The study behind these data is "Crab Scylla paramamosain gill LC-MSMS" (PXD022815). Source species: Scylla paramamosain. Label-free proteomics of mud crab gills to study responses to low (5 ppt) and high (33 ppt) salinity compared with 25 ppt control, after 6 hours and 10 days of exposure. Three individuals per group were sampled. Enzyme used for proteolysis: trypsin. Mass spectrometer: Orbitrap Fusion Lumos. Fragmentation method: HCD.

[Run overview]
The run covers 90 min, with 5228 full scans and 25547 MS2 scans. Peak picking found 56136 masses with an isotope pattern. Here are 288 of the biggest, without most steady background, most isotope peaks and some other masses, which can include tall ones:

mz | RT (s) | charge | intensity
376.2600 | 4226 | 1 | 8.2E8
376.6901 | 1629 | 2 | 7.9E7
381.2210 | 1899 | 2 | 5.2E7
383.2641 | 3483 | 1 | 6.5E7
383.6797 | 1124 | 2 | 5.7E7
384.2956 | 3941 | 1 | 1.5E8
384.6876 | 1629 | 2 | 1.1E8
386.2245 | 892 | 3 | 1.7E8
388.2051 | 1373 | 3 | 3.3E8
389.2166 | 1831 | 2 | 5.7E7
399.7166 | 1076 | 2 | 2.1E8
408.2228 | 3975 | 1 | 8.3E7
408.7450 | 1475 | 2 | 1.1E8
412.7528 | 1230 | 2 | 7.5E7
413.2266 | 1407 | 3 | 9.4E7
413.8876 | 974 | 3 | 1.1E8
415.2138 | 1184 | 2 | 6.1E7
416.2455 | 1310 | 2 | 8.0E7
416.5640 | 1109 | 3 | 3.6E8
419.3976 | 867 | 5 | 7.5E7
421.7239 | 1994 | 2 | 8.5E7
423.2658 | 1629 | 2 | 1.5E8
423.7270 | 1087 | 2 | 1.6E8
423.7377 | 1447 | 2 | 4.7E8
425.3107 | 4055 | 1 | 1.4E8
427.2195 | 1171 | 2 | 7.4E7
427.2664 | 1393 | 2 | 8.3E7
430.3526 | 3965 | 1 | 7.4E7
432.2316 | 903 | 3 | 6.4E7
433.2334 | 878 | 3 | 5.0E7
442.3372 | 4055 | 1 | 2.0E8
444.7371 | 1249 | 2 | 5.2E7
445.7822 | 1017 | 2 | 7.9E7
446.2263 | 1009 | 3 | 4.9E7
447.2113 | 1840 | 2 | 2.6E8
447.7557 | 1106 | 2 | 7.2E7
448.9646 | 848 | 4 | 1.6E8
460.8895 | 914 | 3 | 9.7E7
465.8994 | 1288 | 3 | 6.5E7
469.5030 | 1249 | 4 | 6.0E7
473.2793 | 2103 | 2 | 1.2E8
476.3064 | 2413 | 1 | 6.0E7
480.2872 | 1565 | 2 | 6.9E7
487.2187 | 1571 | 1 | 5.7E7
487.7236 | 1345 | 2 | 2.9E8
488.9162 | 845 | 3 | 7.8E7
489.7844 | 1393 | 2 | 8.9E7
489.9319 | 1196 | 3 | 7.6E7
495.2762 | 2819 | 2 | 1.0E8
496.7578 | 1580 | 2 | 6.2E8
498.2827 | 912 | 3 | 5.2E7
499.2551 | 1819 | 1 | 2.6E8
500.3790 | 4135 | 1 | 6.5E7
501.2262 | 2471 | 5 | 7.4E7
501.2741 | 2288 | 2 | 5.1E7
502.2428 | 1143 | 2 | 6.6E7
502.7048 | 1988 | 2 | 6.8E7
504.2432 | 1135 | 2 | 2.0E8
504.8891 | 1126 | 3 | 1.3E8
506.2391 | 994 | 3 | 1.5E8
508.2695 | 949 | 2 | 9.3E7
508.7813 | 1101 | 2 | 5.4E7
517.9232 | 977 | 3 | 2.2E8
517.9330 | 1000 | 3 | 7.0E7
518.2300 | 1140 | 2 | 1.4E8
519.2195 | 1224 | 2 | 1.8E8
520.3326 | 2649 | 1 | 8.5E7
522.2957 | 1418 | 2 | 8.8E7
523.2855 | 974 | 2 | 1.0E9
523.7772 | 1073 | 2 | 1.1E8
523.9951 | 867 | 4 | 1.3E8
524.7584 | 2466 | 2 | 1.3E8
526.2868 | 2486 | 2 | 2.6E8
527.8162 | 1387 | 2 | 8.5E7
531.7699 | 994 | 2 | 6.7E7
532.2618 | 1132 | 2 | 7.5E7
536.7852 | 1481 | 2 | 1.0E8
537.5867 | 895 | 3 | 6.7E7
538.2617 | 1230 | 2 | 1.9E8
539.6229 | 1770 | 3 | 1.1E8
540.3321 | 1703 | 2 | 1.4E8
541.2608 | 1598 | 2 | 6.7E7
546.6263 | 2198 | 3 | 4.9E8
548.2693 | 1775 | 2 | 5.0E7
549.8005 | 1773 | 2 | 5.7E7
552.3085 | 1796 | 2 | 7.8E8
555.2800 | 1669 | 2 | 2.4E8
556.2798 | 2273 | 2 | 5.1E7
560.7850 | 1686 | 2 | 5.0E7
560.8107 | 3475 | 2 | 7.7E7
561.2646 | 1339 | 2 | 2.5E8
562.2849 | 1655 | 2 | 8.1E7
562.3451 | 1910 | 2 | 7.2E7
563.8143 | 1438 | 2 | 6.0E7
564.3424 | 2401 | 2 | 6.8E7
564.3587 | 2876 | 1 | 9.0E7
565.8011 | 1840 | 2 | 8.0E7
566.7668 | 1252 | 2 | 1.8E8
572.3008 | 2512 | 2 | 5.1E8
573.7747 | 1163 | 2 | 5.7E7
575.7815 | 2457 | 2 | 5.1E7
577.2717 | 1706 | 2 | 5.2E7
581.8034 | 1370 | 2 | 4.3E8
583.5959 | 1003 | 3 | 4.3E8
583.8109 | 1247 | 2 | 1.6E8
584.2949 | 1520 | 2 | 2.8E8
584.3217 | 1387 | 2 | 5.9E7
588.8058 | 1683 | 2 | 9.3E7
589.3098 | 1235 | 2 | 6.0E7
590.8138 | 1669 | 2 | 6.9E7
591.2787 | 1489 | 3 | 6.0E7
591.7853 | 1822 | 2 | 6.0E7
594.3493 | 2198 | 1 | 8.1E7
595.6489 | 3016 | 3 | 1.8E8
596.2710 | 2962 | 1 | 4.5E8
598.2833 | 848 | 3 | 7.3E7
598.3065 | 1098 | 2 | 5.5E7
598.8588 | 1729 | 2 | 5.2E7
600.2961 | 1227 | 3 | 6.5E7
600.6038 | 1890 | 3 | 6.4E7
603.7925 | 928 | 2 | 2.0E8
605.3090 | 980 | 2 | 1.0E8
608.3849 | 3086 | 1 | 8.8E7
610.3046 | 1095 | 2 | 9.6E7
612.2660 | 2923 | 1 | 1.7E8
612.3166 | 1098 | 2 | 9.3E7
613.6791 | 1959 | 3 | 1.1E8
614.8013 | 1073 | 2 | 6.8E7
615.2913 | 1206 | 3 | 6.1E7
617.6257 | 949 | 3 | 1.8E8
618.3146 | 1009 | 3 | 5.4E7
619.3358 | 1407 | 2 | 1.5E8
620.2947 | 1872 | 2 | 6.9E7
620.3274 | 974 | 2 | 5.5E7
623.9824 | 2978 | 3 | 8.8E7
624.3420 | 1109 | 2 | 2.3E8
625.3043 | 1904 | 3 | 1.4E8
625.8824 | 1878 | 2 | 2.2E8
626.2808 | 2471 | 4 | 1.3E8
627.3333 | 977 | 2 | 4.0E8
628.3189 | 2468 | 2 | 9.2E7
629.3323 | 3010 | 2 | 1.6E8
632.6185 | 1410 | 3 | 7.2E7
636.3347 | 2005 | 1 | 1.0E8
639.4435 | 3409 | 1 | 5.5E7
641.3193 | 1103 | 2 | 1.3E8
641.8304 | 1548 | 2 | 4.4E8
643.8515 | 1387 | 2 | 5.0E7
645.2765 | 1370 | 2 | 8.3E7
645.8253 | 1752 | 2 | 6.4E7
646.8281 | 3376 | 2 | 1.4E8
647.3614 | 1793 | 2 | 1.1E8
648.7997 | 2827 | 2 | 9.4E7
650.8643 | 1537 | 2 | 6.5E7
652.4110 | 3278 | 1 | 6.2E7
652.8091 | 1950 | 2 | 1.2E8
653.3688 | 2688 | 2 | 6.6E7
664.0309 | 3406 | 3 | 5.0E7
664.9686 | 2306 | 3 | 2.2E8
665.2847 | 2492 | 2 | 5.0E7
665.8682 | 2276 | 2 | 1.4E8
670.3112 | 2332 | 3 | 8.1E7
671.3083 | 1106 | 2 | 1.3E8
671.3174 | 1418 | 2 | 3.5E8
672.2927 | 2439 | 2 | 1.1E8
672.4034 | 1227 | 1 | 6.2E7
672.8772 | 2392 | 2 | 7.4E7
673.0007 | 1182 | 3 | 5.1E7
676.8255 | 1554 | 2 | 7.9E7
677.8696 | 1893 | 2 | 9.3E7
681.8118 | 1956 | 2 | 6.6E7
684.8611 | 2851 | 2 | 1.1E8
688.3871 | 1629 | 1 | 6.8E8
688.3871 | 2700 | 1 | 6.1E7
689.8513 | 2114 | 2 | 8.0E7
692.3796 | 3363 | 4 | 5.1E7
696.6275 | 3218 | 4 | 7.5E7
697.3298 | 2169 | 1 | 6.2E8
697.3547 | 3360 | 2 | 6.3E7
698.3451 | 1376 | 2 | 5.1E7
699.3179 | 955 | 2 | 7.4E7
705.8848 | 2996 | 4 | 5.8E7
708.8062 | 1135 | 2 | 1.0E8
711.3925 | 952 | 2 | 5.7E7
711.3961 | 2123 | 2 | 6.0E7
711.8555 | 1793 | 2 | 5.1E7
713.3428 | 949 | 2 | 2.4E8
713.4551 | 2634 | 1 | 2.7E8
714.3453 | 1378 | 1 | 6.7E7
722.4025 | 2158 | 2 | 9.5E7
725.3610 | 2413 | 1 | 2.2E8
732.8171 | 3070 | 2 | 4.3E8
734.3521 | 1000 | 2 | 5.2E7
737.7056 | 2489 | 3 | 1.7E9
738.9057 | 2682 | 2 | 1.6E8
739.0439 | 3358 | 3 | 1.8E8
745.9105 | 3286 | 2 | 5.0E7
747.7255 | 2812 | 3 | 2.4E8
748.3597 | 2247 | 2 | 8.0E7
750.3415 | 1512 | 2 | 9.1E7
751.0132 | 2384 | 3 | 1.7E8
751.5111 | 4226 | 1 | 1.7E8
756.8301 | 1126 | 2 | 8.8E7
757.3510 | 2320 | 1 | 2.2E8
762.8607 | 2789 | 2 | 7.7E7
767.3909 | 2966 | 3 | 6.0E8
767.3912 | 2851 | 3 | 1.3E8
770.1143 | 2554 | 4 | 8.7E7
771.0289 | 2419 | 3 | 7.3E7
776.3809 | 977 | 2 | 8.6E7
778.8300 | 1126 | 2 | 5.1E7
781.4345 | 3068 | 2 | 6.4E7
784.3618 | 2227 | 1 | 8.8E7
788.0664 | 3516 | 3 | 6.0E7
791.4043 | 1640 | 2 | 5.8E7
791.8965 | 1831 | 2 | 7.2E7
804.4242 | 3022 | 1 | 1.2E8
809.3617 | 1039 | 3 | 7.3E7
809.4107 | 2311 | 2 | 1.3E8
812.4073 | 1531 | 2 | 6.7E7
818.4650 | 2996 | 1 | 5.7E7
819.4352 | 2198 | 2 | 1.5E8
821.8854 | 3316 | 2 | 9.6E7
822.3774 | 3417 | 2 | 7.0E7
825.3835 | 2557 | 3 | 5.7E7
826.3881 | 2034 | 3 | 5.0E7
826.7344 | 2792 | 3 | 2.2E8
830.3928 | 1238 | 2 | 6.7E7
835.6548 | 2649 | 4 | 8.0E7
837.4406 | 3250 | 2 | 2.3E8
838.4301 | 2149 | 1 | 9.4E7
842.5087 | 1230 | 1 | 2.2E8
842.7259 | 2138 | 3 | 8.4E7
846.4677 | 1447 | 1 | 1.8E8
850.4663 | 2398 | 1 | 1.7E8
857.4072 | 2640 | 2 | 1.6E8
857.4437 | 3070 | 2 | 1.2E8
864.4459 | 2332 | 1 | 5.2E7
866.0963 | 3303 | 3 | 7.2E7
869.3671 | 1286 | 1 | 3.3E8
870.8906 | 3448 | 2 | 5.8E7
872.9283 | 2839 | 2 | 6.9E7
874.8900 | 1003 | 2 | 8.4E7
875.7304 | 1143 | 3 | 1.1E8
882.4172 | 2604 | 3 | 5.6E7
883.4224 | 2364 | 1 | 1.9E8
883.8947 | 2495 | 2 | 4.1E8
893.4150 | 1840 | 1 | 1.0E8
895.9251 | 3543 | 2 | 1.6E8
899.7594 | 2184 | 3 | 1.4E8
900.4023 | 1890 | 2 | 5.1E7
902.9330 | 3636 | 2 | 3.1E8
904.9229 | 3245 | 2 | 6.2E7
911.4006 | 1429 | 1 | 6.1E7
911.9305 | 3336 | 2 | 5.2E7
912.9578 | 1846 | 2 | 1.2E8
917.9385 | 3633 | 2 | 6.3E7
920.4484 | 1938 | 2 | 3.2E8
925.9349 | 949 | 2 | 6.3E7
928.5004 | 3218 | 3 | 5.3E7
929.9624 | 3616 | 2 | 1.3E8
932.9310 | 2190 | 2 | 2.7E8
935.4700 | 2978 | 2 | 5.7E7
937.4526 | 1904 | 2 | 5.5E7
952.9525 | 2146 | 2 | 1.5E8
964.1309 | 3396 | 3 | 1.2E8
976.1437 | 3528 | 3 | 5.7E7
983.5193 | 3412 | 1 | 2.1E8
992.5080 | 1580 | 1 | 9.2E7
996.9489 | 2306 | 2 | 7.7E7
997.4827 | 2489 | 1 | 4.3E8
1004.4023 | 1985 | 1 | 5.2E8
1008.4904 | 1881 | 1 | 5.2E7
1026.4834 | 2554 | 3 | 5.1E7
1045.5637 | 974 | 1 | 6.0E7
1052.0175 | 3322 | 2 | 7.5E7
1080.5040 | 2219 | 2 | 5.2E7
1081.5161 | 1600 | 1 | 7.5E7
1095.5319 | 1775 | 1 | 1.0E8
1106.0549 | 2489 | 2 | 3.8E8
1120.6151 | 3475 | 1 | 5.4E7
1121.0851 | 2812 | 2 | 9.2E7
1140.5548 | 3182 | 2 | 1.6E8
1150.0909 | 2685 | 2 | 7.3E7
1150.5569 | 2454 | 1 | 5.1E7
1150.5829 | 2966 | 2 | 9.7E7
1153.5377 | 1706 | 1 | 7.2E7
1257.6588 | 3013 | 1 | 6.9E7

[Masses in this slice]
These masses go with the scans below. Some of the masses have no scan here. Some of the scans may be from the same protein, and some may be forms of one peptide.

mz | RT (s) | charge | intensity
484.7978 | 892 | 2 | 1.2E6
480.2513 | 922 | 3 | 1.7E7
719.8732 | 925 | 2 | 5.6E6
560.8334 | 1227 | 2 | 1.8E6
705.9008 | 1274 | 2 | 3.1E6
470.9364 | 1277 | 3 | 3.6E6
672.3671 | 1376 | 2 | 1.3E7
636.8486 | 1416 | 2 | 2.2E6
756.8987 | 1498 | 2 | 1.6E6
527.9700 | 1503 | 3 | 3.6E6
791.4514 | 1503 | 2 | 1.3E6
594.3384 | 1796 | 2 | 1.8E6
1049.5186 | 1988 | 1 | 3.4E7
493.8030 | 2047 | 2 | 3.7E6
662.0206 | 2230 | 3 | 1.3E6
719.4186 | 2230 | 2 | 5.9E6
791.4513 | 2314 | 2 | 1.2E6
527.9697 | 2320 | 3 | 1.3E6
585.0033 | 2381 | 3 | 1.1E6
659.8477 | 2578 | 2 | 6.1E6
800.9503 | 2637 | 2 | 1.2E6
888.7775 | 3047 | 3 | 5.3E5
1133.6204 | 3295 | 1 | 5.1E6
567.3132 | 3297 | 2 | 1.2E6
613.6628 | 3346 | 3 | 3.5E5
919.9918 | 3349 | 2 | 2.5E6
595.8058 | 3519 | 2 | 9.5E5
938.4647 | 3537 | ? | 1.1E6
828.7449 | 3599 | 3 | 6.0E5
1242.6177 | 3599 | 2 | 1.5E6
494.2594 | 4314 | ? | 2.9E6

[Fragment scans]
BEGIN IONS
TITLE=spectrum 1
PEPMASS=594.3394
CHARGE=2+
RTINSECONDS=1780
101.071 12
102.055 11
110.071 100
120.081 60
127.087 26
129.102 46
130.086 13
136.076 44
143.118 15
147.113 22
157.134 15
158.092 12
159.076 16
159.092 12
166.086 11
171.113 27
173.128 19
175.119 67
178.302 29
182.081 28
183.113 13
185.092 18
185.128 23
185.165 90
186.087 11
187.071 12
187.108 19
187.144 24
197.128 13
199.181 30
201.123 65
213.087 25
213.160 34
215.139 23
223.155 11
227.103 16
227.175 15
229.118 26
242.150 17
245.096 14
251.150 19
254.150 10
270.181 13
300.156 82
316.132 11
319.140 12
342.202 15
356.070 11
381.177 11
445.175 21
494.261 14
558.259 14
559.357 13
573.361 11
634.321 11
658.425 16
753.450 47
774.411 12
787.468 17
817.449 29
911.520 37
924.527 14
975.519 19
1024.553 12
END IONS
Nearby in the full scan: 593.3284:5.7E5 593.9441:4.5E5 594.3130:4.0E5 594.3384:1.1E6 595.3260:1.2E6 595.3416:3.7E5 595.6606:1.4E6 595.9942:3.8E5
ID: IVGTPM(ox)AELLK (fairly confident, 90%)
Source protein: C-1-tetrahydrofolate synthase, cytoplasmic (O3P69_012202, A0AAW0TC43)
Marked peaks: 102.06 (imm(E)); 129.10 (y1-H2O); 130.09 (y1-NH3); 147.11 (y1); 185.17 (a2); 213.16 (b2); 270.18 (b3); 573.36 (y5); 753.45 (y7-CH4SO); 817.45 (y7); 911.52 (y9-CH4SO); 975.52 (y9)

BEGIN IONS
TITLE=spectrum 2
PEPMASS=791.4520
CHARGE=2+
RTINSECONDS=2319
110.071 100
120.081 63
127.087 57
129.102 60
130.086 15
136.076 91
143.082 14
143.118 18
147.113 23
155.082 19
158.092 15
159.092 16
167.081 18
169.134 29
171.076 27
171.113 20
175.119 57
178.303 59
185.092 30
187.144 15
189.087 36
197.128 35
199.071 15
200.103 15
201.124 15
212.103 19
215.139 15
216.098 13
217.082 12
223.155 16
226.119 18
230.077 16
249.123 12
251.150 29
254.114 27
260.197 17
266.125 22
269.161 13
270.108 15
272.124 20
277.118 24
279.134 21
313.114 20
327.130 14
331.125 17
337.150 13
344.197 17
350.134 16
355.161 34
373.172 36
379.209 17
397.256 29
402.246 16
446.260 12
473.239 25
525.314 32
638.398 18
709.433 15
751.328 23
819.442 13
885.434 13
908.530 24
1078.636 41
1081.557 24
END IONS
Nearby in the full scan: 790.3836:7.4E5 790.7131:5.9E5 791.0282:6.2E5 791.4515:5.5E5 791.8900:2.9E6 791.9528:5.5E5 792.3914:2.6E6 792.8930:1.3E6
ID: STTTIGLAQAIGAHLK (confident, 99%)
Source protein: C-1-tetrahydrofolate synthase, cytoplasmic (O3P69_012202, A0AAW0TC43)
Marked peaks: 110.07 (imm(H)); 129.10 (y1-H2O); 130.09 (y1-NH3); 147.11 (y1); 171.08 (b2-H2O); 189.09 (b2); 260.20 (y2); 266.13 (internal GAH); 272.12 (b3-H2O); 373.17 (b4-H2O); 379.21 (internal IGAH); 397.26 (y3); 446.26 (y9-NH3(2+)); 525.31 (y5); 638.40 (y6); 709.43 (y7); 908.53 (y9); 1078.64 (y11)

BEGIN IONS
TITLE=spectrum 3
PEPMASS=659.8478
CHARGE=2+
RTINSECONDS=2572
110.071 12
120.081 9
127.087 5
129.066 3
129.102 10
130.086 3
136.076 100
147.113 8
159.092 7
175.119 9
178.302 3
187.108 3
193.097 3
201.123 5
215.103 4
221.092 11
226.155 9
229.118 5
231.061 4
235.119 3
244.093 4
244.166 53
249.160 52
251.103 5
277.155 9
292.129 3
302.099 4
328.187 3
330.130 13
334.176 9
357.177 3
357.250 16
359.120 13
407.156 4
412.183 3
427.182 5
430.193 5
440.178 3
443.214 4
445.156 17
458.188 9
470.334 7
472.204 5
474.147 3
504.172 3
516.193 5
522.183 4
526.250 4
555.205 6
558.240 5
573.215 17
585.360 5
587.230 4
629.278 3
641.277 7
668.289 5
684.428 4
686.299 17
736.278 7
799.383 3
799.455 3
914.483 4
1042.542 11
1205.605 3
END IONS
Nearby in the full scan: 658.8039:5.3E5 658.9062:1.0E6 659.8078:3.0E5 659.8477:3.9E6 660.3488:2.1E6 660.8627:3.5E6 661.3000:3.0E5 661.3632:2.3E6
ID: IYGADDVDILPK (confident, 99%)
Source protein: C-1-tetrahydrofolate synthase, cytoplasmic (O3P69_012202, A0AAW0TC43)
Marked peaks: 129.07 (internal GA); 129.10 (y1-H2O); 130.09 (y1-NH3); 136.08 (imm(Y)); 147.11 (y1); 187.11 (internal DV-CO); 193.10 (internal YG-CO); 201.12 (internal DI-CO); 215.10 (internal DV); 221.09 (internal YG); 226.16 (y2-H2O); 229.12 (internal DI); 231.06 (internal DD); 244.09 (internal GAD); 244.17 (y2); 249.16 (a2); 277.16 (b2); 292.13 (internal YGA); 302.10 (internal ADD); 328.19 (internal VDI); 330.13 (internal DDV); 334.18 (b3); 357.25 (y3); 359.12 (internal GADD); 407.16 (internal YGAD); 443.21 (internal DVDI); 445.16 (internal DDVD); 470.33 (y4); 585.36 (y5); 684.43 (y6); 799.46 (y7); 914.48 (y8); 1042.54 (y10); 1205.61 (y11)

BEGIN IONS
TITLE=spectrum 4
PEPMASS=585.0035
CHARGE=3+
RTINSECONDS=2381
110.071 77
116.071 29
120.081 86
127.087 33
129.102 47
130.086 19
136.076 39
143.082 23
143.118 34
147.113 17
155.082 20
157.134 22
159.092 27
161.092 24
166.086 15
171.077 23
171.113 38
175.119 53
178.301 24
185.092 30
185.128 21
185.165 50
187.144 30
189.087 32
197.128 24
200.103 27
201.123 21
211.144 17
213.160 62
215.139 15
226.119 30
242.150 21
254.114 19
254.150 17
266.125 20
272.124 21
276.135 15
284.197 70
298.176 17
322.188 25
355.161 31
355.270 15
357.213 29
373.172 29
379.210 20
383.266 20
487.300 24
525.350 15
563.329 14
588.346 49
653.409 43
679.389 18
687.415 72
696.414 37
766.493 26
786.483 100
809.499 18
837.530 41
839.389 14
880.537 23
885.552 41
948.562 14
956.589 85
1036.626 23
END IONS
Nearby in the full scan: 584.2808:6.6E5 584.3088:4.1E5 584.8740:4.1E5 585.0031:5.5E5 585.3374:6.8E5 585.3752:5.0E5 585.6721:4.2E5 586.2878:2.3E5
ID: unknown

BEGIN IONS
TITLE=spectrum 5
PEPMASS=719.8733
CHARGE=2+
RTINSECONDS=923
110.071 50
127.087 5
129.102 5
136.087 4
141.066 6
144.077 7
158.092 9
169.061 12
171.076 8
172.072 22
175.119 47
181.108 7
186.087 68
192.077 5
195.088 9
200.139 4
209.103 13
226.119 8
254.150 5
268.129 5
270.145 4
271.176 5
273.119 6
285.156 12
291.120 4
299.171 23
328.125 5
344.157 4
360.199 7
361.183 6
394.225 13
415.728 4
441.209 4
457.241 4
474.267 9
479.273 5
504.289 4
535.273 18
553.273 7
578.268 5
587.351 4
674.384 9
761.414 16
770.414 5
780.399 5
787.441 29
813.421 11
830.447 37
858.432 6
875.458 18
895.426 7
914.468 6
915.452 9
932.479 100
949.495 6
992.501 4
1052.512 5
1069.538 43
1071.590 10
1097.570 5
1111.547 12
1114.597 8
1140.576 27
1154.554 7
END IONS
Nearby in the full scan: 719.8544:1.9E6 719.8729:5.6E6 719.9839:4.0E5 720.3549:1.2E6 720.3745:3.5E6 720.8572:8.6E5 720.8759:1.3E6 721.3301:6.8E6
ID: ANIAHGNSSILADR (confident, 99%)
Source protein: C-1-tetrahydrofolate synthase, cytoplasmic (O3P69_012202, A0AAW0TC43)
Marked peaks: 110.07 (imm(H)); 144.08 (internal GN-CO); 158.09 (a2); 169.06 (b2-NH3); 172.07 (internal GN); 175.12 (y1); 181.11 (internal AH-CO); 186.09 (b2); 195.09 (internal HG); 209.10 (internal AH); 271.18 (a3); 273.12 (y2-NH3); 299.17 (b3); 344.16 (y3-NH3); 361.18 (y3); 457.24 (y4-NH3); 474.27 (y4); 535.27 (y10(2+)); 587.35 (y5); 674.38 (y6); 761.41 (y7); 858.43 (y8-NH3); 875.46 (y8); 914.47 (y9-H2O); 915.45 (y9-NH3); 932.48 (y9); 1052.51 (y10-NH3); 1069.54 (y10); 1140.58 (y11)

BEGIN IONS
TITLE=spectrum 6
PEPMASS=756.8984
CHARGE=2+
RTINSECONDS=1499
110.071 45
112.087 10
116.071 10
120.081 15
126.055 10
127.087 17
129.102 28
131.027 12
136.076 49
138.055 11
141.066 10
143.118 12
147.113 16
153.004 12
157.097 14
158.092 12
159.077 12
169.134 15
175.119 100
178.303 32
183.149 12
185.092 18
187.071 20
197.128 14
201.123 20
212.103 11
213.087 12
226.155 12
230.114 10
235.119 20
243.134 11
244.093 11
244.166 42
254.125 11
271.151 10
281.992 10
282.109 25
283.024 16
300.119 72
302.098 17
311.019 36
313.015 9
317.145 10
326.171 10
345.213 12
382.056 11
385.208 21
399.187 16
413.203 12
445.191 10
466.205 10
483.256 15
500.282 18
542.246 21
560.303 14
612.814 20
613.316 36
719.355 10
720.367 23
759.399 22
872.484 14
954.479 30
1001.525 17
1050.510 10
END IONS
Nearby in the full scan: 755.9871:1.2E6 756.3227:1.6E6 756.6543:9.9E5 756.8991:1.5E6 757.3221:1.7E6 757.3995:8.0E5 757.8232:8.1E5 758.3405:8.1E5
ID: VPSDIEIAQSQTPK (fairly confident, 90%)
Source protein: C-1-tetrahydrofolate synthase, cytoplasmic (O3P69_012202, A0AAW0TC43)
Marked peaks: 129.10 (y1-H2O); 147.11 (y1); 169.13 (a2); 197.13 (b2); 226.16 (y2-H2O); 244.17 (y2); 345.21 (y3); 399.19 (b4); 560.30 (y5); 759.40 (y7); 872.48 (y8); 1001.53 (y9)

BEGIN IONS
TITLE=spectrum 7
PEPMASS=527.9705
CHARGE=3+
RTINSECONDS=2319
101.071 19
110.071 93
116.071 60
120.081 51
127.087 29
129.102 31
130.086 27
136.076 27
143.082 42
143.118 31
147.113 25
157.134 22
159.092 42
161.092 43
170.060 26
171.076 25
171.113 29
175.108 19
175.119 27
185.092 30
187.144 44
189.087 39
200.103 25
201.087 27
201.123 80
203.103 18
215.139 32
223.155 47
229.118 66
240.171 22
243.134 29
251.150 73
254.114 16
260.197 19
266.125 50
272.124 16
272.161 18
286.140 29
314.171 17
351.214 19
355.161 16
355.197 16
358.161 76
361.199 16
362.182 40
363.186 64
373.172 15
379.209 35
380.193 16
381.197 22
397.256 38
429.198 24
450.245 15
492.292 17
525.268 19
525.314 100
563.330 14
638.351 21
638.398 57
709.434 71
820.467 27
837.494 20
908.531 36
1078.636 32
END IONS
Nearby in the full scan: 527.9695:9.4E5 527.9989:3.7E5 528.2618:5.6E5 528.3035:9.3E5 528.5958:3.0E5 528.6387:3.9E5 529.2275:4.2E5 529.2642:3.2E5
The same neutral mass as scan 2, at another charge and at about the same time. Shared peaks include that scan's y1, y2, y3, y5, y6, y7, y9 and y11.
ID: STTTIGLAQAIGAHLK (confident, 99%)
Source protein: C-1-tetrahydrofolate synthase, cytoplasmic (O3P69_012202, A0AAW0TC43)
Marked peaks: 101.07 (imm(Q)); 110.07 (imm(H)); 129.10 (y1-H2O); 130.09 (y1-NH3); 147.11 (y1); 161.09 (a2); 171.08 (b2-H2O); 189.09 (b2); 260.20 (y2); 266.13 (internal GAH); 272.12 (b3-H2O); 272.16 (internal TIG); 373.17 (b4-H2O); 379.21 (internal IGAH); 397.26 (y3); 525.31 (y5); 638.40 (y6); 709.43 (y7); 820.47 (y8-NH3); 837.49 (y8); 908.53 (y9); 1078.64 (y11)

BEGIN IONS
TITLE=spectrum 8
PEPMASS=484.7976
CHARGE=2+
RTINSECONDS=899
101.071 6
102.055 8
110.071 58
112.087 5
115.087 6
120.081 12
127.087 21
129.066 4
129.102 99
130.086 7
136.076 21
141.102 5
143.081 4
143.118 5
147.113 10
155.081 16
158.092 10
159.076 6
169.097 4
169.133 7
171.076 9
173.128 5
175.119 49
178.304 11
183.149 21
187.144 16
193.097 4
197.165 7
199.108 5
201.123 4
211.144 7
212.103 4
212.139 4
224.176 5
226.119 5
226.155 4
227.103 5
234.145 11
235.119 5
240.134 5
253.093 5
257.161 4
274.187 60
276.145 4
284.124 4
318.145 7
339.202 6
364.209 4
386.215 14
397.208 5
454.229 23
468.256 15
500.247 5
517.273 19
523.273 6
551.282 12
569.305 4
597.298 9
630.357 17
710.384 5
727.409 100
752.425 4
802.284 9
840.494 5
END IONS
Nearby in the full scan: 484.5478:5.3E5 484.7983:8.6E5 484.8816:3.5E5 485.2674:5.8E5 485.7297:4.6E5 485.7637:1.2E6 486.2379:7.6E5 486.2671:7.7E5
ID: KIPIQDVR (confident, 99%)
Source protein: C-1-tetrahydrofolate synthase, cytoplasmic (O3P69_012202, A0AAW0TC43)
Marked peaks: 101.07 (imm(Q)); 112.09 (imm(R-NH3)); 158.09 (y1-NH3); 175.12 (y1); 224.18 (b2-H2O); 257.16 (y2-NH3); 274.19 (y2); 339.20 (b6-H2O(2+)); 364.21 (y6(2+)); 454.23 (internal PIQD); 500.25 (y4-NH3); 517.27 (y4); 630.36 (y5); 710.38 (y6-NH3); 727.41 (y6); 840.49 (y7)

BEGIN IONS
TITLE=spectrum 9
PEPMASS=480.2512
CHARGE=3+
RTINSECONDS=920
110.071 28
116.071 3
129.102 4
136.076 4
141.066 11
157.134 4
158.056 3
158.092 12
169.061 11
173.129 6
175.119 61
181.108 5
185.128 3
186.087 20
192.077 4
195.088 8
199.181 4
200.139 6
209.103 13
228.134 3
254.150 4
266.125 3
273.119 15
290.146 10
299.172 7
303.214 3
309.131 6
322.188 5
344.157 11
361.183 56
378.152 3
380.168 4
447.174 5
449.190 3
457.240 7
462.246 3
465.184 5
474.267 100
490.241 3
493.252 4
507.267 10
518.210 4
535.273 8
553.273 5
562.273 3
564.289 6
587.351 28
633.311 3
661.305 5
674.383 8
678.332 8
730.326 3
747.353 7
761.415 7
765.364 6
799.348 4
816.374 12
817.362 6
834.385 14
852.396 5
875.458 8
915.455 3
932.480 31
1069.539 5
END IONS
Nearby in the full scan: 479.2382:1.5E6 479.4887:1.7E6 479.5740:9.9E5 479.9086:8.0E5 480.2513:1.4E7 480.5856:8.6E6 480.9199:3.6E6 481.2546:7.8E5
The same neutral mass as scan 5, at another charge and at about the same time. Shared peaks include scan 5's y4, y5, y6, y7, y8, y9, y10 and y10(2+).
ID: ANIAHGNSSILADR (confident, 99%)
Source protein: C-1-tetrahydrofolate synthase, cytoplasmic (O3P69_012202, A0AAW0TC43)
Marked peaks: 110.07 (imm(H)); 157.13 (internal IA-CO); 158.09 (a2); 169.06 (b2-NH3); 175.12 (y1); 181.11 (internal AH-CO); 185.13 (internal IA); 186.09 (b2); 195.09 (internal HG); 200.14 (internal NI-CO); 209.10 (internal AH); 228.13 (internal NI); 266.13 (internal AHG); 273.12 (y2-NH3); 290.15 (y2); 299.17 (b3); 309.13 (internal HGN); 322.19 (internal IAH); 344.16 (y3-NH3); 361.18 (y3); 380.17 (internal AHGN); 457.24 (y4-NH3); 474.27 (y4); 490.24 (b5-NH3); 507.27 (b5); 535.27 (y10(2+)); 562.27 (y11-NH3(2+)); 564.29 (b6); 587.35 (y5); 661.31 (b7-NH3); 674.38 (y6); 678.33 (b7); 747.35 (b8-H2O); 761.42 (y7); 765.36 (b8); 834.39 (b9-H2O); 852.40 (b9); 875.46 (y8); 915.46 (y9-NH3); 932.48 (y9); 1069.54 (y10)

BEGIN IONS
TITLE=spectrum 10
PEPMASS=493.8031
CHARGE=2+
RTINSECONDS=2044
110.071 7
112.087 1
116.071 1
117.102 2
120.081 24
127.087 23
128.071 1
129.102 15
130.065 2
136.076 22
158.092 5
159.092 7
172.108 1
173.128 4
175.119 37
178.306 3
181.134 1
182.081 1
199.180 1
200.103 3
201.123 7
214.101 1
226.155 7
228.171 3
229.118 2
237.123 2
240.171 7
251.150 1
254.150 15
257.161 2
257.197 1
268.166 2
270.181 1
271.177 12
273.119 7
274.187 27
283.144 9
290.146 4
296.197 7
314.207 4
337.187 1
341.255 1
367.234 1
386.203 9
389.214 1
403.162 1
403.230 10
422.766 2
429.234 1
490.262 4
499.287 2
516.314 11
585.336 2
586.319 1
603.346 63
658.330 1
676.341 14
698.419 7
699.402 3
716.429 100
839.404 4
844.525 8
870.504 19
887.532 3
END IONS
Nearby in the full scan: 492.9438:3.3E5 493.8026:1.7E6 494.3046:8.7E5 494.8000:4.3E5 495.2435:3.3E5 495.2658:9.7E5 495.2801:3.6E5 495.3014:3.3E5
ID: (carb)-VKLSILDR (tentative, 55%); VK(carb)LSILDR (doubtful, 30%)
Source protein: C-1-tetrahydrofolate synthase, cytoplasmic (O3P69_012202, A0AAW0TC43)
Marked peaks for the leading candidate: 112.09 (imm(R-NH3)); 158.09 (y1-NH3); 173.13 (internal LS-CO); 175.12 (y1); 201.12 (internal LS); 229.12 (internal LD); 254.15 (b2-NH3); 271.18 (b2); 273.12 (y2-NH3); 290.15 (y2); 296.20 (internal LSI-H2O); 314.21 (internal LSI); 367.23 (b3-NH3); 386.20 (y3-NH3); 403.23 (y3); 422.77 (y7(2+)); 429.23 (internal SILD); 499.29 (y4-NH3); 516.31 (y4); 585.34 (y5-H2O); 586.32 (y5-NH3); 603.35 (y5); 698.42 (y6-H2O); 699.40 (y6-NH3); 716.43 (y6); 844.53 (y7)

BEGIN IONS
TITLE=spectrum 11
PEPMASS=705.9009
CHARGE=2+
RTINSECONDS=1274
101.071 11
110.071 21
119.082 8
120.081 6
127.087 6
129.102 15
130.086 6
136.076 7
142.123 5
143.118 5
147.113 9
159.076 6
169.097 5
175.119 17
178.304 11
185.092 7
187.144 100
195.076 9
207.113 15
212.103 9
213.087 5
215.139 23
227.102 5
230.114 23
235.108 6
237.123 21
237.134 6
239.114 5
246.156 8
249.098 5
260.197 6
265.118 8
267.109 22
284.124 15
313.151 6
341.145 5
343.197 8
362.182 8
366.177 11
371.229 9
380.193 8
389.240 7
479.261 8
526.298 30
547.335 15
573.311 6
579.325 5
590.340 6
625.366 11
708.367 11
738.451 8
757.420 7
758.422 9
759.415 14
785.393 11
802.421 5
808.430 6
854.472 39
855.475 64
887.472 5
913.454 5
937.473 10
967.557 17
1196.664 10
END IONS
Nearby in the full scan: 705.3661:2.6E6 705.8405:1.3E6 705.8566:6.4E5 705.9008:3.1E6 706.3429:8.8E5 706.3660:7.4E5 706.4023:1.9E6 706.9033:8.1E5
ID: TITQTQLVHEIK (confident, 99%)
Source protein: C-1-tetrahydrofolate synthase, cytoplasmic (O3P69_012202, A0AAW0TC43)
Marked peaks: 101.07 (imm(Q)); 110.07 (imm(H)); 129.10 (y1-H2O); 130.09 (y1-NH3); 147.11 (y1); 187.14 (a2); 215.14 (b2); 260.20 (y2); 343.20 (internal ITQ); 362.18 (internal HEI-H2O); 366.18 (internal VHE); 371.23 (y3-H2O); 380.19 (internal HEI); 389.24 (y3); 479.26 (internal LVHE); 526.30 (y4); 625.37 (y5); 738.45 (y6); 967.56 (y8); 1196.66 (y10)

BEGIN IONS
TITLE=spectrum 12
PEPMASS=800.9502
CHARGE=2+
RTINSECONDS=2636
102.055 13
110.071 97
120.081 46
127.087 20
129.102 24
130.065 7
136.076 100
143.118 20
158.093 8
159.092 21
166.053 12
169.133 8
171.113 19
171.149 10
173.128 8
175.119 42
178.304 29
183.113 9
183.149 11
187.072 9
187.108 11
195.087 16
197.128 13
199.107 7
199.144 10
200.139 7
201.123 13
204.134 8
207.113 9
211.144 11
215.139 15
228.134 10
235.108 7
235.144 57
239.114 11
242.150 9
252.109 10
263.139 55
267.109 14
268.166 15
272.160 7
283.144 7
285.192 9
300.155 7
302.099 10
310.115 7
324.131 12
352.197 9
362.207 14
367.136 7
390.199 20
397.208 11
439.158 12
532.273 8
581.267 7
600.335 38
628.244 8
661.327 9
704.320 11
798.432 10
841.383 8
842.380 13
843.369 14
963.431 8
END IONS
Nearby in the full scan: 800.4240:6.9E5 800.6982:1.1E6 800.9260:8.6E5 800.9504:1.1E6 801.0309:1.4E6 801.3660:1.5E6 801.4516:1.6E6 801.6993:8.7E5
ID: YVVVAGITPTPLGEGK (fairly confident, 90%)
Source protein: C-1-tetrahydrofolate synthase, cytoplasmic (O3P69_012202, A0AAW0TC43)
Marked peaks: 102.06 (imm(E)); 129.10 (y1-H2O); 136.08 (imm(Y)); 187.11 (y2-NH3); 204.13 (y2); 228.13 (internal VAG); 235.14 (a2); 242.15 (internal AGI); 263.14 (b2); 268.17 (internal PLG); 272.16 (internal GIT); 300.16 (internal TPT); 362.21 (b3); 390.20 (y4); 397.21 (internal TPTP); 600.34 (y6); 798.43 (y8)

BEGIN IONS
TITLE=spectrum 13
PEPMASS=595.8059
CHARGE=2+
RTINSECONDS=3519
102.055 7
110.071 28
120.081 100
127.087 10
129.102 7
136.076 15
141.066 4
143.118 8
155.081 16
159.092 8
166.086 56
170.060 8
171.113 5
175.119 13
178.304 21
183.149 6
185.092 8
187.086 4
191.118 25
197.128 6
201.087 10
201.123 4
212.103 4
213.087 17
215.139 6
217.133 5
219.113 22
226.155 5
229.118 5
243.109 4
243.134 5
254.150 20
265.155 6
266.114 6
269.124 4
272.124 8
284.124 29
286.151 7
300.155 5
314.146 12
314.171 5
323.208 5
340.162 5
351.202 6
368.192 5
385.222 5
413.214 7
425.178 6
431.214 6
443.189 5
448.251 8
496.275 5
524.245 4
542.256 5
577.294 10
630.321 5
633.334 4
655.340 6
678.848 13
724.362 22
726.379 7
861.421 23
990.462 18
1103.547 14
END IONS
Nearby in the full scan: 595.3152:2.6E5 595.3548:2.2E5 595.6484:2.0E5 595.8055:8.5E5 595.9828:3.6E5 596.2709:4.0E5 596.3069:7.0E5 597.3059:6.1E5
ID: GGAGAVELAEAVF (confident, 99%)
Source protein: C-1-tetrahydrofolate synthase, cytoplasmic (O3P69_012202, A0AAW0TC43)
Marked peaks: 102.06 (imm(E)); 120.08 (imm(F)); 166.09 (y1); 243.11 (b4); 265.16 (y2); 272.12 (internal AEA); 286.15 (a5); 300.16 (internal AVE); 314.15 (b5); 314.17 (internal ELA); 385.22 (a6); 413.21 (b6); 524.25 (b7-H2O); 542.26 (b7); 655.34 (b8); 726.38 (b9)

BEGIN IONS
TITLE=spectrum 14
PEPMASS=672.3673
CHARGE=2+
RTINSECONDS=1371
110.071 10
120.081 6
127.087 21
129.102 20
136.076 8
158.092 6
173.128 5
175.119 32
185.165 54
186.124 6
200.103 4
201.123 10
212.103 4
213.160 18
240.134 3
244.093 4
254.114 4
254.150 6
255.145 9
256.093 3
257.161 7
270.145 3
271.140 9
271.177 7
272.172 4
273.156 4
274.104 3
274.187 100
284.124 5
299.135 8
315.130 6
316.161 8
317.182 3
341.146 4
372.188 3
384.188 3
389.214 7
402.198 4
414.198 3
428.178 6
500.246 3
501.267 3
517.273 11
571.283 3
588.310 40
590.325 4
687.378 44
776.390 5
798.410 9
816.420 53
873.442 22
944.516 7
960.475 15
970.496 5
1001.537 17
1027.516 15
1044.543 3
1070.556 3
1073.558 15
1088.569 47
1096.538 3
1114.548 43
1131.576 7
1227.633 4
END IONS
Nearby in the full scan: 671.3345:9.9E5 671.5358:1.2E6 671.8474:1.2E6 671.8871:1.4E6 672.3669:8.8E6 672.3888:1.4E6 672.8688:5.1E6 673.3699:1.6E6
ID: not identified

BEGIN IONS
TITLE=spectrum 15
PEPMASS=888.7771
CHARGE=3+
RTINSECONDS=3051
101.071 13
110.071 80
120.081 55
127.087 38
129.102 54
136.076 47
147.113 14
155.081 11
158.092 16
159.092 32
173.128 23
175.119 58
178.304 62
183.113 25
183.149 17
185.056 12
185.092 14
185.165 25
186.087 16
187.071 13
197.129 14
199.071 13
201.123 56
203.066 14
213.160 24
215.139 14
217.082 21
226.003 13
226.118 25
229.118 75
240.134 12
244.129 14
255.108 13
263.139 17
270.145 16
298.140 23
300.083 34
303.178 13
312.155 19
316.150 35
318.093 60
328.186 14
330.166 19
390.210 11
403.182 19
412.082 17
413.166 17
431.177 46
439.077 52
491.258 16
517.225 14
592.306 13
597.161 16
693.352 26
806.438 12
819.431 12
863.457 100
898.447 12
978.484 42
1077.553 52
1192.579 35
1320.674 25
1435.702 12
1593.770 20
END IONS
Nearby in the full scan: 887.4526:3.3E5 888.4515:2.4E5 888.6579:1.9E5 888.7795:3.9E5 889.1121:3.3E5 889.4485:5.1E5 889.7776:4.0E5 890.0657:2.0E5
ID: IDSDLVLDTVSADKDVDGLTTTSAGR (confident, 99%)
Source protein: C-1-tetrahydrofolate synthase, cytoplasmic (O3P69_012202, A0AAW0TC43)
Marked peaks: 158.09 (y1-NH3); 175.12 (y1); 185.06 (internal DS-H2O); 185.17 (internal LV-CO); 187.07 (internal AD); 197.13 (internal LT-H2O); 199.07 (internal DT-H2O); 201.12 (a2); 203.07 (internal DS); 213.16 (internal LV); 215.14 (internal LT); 217.08 (internal DT); 229.12 (b2); 244.13 (internal DK); 298.14 (b3-H2O); 300.08 (internal DSD-H2O); 303.18 (y3); 312.16 (internal LDT-H2O); 316.15 (b3); 318.09 (internal DSD); 328.19 (internal DLV); 330.17 (internal LDT); 390.21 (y4); 403.18 (a4); 413.17 (b4-H2O); 431.18 (b4); 491.26 (y5); 592.31 (y6); 693.35 (y7); 806.44 (y8); 863.46 (y9); 978.48 (y10); 1077.55 (y11); 1192.58 (y12); 1320.67 (y13); 1435.70 (y14); 1593.77 (y16)

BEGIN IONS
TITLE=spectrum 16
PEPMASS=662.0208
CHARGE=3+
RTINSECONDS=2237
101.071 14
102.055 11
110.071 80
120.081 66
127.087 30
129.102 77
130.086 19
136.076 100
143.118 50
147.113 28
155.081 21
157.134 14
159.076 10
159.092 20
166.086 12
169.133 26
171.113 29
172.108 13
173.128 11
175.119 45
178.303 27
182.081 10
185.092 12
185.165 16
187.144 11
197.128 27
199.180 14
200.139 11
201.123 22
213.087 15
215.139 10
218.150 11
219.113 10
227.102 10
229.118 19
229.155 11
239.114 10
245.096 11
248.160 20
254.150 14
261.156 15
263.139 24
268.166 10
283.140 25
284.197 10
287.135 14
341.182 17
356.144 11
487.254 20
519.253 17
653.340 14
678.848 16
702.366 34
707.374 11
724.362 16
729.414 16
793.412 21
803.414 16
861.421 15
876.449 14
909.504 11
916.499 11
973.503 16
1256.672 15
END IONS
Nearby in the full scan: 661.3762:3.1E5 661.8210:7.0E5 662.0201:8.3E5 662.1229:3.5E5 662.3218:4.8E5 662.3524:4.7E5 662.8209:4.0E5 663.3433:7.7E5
ID: LGIVETDPDKLTPEEVTK (fairly confident, 90%)
Source protein: C-1-tetrahydrofolate synthase, cytoplasmic (O3P69_012202, A0AAW0TC43)
Marked peaks: 102.06 (imm(E)); 129.10 (y1-H2O); 130.09 (y1-NH3); 143.12 (a2); 147.11 (y1); 171.11 (b2); 248.16 (y2); 284.20 (b3); 702.37 (y6); 803.41 (y7); 916.50 (y8); 1256.67 (y11)

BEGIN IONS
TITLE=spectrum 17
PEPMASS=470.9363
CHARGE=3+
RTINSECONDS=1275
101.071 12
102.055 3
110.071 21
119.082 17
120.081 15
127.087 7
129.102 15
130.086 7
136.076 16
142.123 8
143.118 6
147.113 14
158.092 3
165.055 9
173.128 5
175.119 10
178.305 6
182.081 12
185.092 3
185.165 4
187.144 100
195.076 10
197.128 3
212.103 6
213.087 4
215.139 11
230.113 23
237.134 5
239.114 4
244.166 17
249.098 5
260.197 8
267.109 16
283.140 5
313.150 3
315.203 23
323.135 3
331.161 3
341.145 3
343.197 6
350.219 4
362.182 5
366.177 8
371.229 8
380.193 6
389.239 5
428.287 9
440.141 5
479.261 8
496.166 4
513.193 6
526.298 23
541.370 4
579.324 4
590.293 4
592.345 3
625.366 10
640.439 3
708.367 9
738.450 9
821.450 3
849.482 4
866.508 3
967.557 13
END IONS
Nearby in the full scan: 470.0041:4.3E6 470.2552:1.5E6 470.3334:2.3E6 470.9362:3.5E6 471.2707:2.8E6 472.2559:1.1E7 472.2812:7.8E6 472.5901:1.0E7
Same neutral mass as scan 11, at another charge and at about the same time. Shared peaks include that scan's b2, y1, y2, y3, y4, y5, y6 and y8.
ID: TITQTQLVHEIK (confident, 99%)
Source protein: C-1-tetrahydrofolate synthase, cytoplasmic (O3P69_012202, A0AAW0TC43)
Marked peaks: 101.07 (imm(Q)); 102.06 (imm(E)); 110.07 (imm(H)); 129.10 (y1-H2O); 130.09 (y1-NH3); 147.11 (y1); 187.14 (a2); 197.13 (b2-H2O); 215.14 (b2); 260.20 (y2); 313.15 (internal TQT-H2O); 331.16 (internal TQT); 343.20 (internal ITQ); 350.22 (internal LVH); 362.18 (internal HEI-H2O); 366.18 (internal VHE); 371.23 (y3-H2O); 380.19 (internal HEI); 389.24 (y3); 479.26 (internal LVHE); 526.30 (y4); 625.37 (y5); 738.45 (y6); 849.48 (y7-NH3); 866.51 (y7); 967.56 (y8)

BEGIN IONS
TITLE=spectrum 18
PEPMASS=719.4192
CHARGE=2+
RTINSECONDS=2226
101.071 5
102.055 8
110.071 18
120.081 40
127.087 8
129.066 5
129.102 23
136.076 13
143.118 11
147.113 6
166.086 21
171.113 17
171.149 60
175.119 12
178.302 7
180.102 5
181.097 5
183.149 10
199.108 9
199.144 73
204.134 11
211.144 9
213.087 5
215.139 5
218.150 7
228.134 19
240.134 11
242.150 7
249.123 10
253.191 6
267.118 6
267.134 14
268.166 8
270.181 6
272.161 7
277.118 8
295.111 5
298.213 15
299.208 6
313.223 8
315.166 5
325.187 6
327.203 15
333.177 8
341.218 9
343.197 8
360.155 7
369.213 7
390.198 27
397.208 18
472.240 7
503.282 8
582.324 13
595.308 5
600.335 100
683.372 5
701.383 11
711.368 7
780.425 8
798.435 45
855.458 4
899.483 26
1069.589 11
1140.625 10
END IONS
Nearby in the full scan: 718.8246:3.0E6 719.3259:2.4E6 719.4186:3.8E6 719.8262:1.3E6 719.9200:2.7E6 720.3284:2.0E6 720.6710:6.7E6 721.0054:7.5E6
Relative to scan 12, this peptide measures about 163.06 Da lighter. Shared peaks include that scan's y2, y4, y6 and y8. Moved by the same mass: scan 12's b3 to 199.14 (b2 here).
ID: VVVAGITPTPLGEGK (confident, 99%)
Source protein: C-1-tetrahydrofolate synthase, cytoplasmic (O3P69_012202, A0AAW0TC43)
Marked peaks: 101.07 (internal AG-CO); 102.06 (imm(E)); 129.07 (internal AG); 129.10 (y1-H2O); 143.12 (internal VA-CO); 147.11 (y1); 171.11 (internal VA); 171.15 (a2); 181.10 (internal TP-H2O); 183.15 (internal PL-CO); 199.11 (internal TP); 199.14 (b2); 204.13 (y2); 211.14 (internal PL); 215.14 (internal IT); 228.13 (internal VAG); 242.15 (internal AGI); 268.17 (internal PLG); 270.18 (internal VVA); 272.16 (internal GIT); 298.21 (b3); 315.17 (y3-H2O); 327.20 (internal VVAG); 333.18 (y3); 341.22 (internal VAGI); 343.20 (internal AGIT); 369.21 (internal GITP); 390.20 (y4); 397.21 (internal TPTP); 503.28 (y5); 582.32 (y6-H2O); 595.31 (internal PTPLGE); 600.34 (y6); 683.37 (y7-H2O); 701.38 (y7); 780.43 (y8-H2O); 798.44 (y8); 899.48 (y9); 1069.59 (y11); 1140.63 (y12)

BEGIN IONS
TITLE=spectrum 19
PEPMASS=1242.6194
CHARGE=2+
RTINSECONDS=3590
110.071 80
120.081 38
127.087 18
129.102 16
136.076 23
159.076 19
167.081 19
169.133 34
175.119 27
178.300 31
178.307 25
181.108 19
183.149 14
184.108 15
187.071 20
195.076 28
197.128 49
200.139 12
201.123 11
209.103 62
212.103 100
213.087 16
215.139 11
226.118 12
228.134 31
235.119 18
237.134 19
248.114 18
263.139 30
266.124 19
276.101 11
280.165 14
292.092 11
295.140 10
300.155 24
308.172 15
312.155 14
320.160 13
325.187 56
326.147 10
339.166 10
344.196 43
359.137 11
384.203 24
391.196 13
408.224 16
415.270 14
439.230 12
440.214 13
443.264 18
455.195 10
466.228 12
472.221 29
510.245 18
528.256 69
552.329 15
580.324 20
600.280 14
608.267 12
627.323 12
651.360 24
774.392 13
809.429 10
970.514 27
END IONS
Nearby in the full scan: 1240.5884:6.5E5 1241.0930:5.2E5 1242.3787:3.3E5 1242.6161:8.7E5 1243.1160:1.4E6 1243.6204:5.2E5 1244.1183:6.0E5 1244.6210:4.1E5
ID: DAINPNLM(ox)QTLEGTPVFVHAGPF (fairly confident, 90%)
Source protein: C-1-tetrahydrofolate synthase, cytoplasmic (O3P69_012202, A0AAW0TC43)
Marked peaks: 110.07 (imm(H)); 120.08 (imm(F)); 159.08 (a2); 187.07 (b2); 226.12 (internal AGP); 263.14 (y2); 266.12 (internal HAG); 300.16 (b3); 308.17 (internal VHA); 320.16 (y3); 325.19 (internal INP); 326.15 (internal NPN); 344.20 (internal PVF); 384.20 (internal FVH); 391.20 (y4); 439.23 (internal INPN); 443.26 (internal PVFV); 472.22 (internal PNLM(ox)); 528.26 (y5); 580.32 (internal PVFVH); 600.28 (internal PNLM(ox)Q); 608.27 (b6-NH3); 627.32 (y6); 651.36 (internal PVFVHA); 774.39 (y7); 970.51 (y9)

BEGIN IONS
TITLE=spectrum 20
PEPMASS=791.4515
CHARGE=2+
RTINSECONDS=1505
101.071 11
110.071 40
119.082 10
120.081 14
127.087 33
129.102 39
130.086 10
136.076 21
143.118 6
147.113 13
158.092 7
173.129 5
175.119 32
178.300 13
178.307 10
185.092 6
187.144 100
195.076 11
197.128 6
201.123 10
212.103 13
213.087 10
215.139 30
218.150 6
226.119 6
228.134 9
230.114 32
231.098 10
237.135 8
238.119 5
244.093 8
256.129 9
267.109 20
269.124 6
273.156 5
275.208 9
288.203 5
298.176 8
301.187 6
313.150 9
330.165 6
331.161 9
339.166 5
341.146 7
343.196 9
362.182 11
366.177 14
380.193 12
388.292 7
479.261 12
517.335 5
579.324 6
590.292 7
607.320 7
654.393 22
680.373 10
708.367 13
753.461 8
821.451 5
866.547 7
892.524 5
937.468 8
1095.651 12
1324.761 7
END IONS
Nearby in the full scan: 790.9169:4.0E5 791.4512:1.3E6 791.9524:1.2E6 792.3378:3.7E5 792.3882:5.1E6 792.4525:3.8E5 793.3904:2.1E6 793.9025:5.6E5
ID: no confident match

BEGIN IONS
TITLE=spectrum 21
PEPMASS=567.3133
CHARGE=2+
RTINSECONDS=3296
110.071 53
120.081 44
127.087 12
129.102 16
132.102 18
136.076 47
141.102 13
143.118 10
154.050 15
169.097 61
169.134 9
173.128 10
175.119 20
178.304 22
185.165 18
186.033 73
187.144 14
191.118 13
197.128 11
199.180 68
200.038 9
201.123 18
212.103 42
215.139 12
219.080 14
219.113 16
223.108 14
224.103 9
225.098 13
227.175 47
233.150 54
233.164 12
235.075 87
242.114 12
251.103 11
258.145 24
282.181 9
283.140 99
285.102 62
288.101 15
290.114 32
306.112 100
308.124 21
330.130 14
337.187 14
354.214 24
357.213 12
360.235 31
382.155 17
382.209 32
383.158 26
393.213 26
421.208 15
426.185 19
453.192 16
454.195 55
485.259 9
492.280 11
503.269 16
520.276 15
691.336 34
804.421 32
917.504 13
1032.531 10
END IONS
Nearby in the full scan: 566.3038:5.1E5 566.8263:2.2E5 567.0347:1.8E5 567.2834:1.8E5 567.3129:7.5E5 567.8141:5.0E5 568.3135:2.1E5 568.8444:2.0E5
ID: YSGLVPNAVTL (fairly confident, 90%)
Source protein: C-1-tetrahydrofolate synthase, cytoplasmic (O3P69_012202, A0AAW0TC43)
Marked peaks: 132.10 (y1); 136.08 (imm(Y)); 215.14 (y2-H2O); 223.11 (a2); 233.15 (y2); 251.10 (b2); 290.11 (b3-H2O); 308.12 (b3); 393.21 (a4); 421.21 (b4); 492.28 (a5); 520.28 (b5)

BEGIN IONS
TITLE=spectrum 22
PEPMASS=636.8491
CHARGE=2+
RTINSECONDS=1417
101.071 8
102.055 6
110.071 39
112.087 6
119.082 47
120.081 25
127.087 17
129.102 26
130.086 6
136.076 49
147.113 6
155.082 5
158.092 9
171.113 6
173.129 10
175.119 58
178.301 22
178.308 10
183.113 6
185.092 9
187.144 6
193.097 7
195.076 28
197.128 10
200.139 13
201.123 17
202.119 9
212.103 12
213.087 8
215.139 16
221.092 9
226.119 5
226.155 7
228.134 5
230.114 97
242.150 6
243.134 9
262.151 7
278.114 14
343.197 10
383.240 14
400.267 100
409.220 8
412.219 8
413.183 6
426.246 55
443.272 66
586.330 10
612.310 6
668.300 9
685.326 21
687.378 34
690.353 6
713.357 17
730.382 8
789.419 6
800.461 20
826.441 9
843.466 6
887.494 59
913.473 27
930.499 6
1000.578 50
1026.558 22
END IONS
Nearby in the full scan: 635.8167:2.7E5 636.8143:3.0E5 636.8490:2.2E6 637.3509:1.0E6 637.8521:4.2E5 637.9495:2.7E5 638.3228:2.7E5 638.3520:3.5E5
ID: TQLSLTADPK(carb)R (tentative, 45%)
Source protein: C-1-tetrahydrofolate synthase, cytoplasmic (O3P69_012202, A0AAW0TC43), if the peptide is right
Marked peaks: 101.07 (imm(Q)); 112.09 (imm(R-NH3)); 158.09 (y1-NH3); 175.12 (y1); 202.12 (a2); 212.10 (b2-H2O); 213.09 (b2-NH3); 230.11 (b2); 343.20 (b3); 412.22 (b4-H2O); 426.25 (y3-NH3); 443.27 (y3); 586.33 (y10(2+)); 612.31 (y5-NH3); 713.36 (y6-NH3); 730.38 (y6); 826.44 (y7-NH3); 843.47 (y7); 913.47 (y8-NH3); 930.50 (y8); 1026.56 (y9-NH3)

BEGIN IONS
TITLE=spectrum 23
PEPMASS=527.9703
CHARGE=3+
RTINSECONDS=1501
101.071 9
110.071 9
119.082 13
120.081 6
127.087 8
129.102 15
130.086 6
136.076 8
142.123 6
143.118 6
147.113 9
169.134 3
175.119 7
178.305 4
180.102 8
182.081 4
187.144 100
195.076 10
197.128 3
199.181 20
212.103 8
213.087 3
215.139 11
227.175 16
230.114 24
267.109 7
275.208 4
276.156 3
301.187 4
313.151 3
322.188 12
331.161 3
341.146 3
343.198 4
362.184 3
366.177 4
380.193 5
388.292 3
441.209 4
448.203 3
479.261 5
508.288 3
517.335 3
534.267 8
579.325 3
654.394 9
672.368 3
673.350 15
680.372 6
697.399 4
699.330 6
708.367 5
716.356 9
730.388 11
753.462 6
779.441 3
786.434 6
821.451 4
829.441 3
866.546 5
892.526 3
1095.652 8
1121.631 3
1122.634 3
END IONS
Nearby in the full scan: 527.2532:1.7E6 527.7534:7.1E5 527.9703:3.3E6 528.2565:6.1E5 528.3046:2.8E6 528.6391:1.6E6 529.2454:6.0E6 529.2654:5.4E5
ID: unidentified

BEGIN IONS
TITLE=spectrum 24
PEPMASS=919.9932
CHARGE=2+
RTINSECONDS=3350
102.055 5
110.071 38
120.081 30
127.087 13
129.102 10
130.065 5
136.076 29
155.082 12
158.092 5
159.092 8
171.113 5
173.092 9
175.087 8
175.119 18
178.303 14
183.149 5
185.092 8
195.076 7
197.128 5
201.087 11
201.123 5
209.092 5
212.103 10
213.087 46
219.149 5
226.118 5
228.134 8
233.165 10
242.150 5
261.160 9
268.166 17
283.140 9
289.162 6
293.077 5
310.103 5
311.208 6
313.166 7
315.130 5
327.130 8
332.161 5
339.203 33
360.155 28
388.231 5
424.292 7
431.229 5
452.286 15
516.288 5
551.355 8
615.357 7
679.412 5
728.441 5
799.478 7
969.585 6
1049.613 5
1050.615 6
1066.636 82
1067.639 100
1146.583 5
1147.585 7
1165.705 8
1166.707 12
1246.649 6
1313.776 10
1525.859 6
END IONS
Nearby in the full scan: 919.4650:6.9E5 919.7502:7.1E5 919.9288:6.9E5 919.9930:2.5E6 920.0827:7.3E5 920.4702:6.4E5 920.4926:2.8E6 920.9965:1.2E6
ID: AENPDFVPGLAIVQVGGR (confident, 99%)
Source protein: C-1-tetrahydrofolate synthase, cytoplasmic (O3P69_012202, A0AAW0TC43)
Marked peaks: 102.06 (imm(E)); 120.08 (imm(F)); 158.09 (y1-NH3); 173.09 (a2); 175.12 (y1); 201.09 (b2); 242.15 (internal GLA); 268.17 (internal PGL); 289.16 (y3); 315.13 (b3); 327.13 (internal NPD); 339.20 (internal PGLA); 360.16 (internal PDF); 388.23 (y4); 452.29 (internal PGLAI); 516.29 (y5); 551.36 (internal PGLAIV); 615.36 (y6); 728.44 (y7); 799.48 (y8); 969.59 (y10); 1049.61 (y11-NH3); 1050.62 (y11-NH3 isotope); 1066.64 (y11); 1067.64 (y11 isotope); 1165.71 (y12)

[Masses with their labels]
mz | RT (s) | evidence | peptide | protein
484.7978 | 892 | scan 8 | KIPIQDVR | C-1-tetrahydrofolate synthase, cytoplasmic (A0AAW0TC43)
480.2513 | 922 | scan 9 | ANIAHGNSSILADR | C-1-tetrahydrofolate synthase, cytoplasmic (A0AAW0TC43)
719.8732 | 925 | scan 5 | ANIAHGNSSILADR | C-1-tetrahydrofolate synthase, cytoplasmic (A0AAW0TC43)
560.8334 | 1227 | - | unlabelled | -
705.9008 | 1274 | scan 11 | TITQTQLVHEIK | C-1-tetrahydrofolate synthase, cytoplasmic (A0AAW0TC43)
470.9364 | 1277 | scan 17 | TITQTQLVHEIK | C-1-tetrahydrofolate synthase, cytoplasmic (A0AAW0TC43)
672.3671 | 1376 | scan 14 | unlabelled | -
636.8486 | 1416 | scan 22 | TQLSLTADPK(carb)R (only a guess) | C-1-tetrahydrofolate synthase, cytoplasmic (A0AAW0TC43), if the peptide is right
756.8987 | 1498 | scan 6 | VPSDIEIAQSQTPK | C-1-tetrahydrofolate synthase, cytoplasmic (A0AAW0TC43)
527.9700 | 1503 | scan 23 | unlabelled | -
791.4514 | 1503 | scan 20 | unlabelled | -
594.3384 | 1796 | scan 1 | IVGTPM(ox)AELLK | C-1-tetrahydrofolate synthase, cytoplasmic (A0AAW0TC43)
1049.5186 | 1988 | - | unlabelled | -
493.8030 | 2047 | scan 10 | (carb)-VKLSILDR (site uncertain) | C-1-tetrahydrofolate synthase, cytoplasmic (A0AAW0TC43)
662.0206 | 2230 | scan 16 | LGIVETDPDKLTPEEVTK | C-1-tetrahydrofolate synthase, cytoplasmic (A0AAW0TC43)
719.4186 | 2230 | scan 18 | VVVAGITPTPLGEGK | C-1-tetrahydrofolate synthase, cytoplasmic (A0AAW0TC43)
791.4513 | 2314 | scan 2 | STTTIGLAQAIGAHLK | C-1-tetrahydrofolate synthase, cytoplasmic (A0AAW0TC43)
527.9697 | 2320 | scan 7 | STTTIGLAQAIGAHLK | C-1-tetrahydrofolate synthase, cytoplasmic (A0AAW0TC43)
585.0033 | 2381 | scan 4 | unlabelled | -
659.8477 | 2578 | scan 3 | IYGADDVDILPK | C-1-tetrahydrofolate synthase, cytoplasmic (A0AAW0TC43)
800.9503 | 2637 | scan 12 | YVVVAGITPTPLGEGK | C-1-tetrahydrofolate synthase, cytoplasmic (A0AAW0TC43)
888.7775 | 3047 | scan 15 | IDSDLVLDTVSADKDVDGLTTTSAGR | C-1-tetrahydrofolate synthase, cytoplasmic (A0AAW0TC43)
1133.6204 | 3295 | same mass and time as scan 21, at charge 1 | YSGLVPNAVTL | C-1-tetrahydrofolate synthase, cytoplasmic (A0AAW0TC43)
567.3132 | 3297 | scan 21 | YSGLVPNAVTL | C-1-tetrahydrofolate synthase, cytoplasmic (A0AAW0TC43)
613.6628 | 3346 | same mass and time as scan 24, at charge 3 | AENPDFVPGLAIVQVGGR | C-1-tetrahydrofolate synthase, cytoplasmic (A0AAW0TC43)
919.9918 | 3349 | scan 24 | AENPDFVPGLAIVQVGGR | C-1-tetrahydrofolate synthase, cytoplasmic (A0AAW0TC43)
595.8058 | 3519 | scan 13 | GGAGAVELAEAVF | C-1-tetrahydrofolate synthase, cytoplasmic (A0AAW0TC43)
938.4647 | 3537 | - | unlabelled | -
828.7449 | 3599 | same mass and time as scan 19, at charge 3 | DAINPNLM(ox)QTLEGTPVFVHAGPF | C-1-tetrahydrofolate synthase, cytoplasmic (A0AAW0TC43)
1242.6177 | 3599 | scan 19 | DAINPNLM(ox)QTLEGTPVFVHAGPF | C-1-tetrahydrofolate synthase, cytoplasmic (A0AAW0TC43)
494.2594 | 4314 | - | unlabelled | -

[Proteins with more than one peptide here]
- Scans 1, 2, 3, 5, 6, 7, 8, 9, 10, 11, 12, 13, 15, 16, 17, 18, 19, 21 and 24: 16 peptides of C-1-tetrahydrofolate synthase, cytoplasmic (O3P69_012202, A0AAW0TC43). These scans cover residues 107-124, 153-164, 187-212, 254-264, 394-407, 433-440, 449-480, 578-595, 695-731, 765-775, 869-881, 911-922 and 963-970 of its 1026 residues. Scan 22 may belong here too.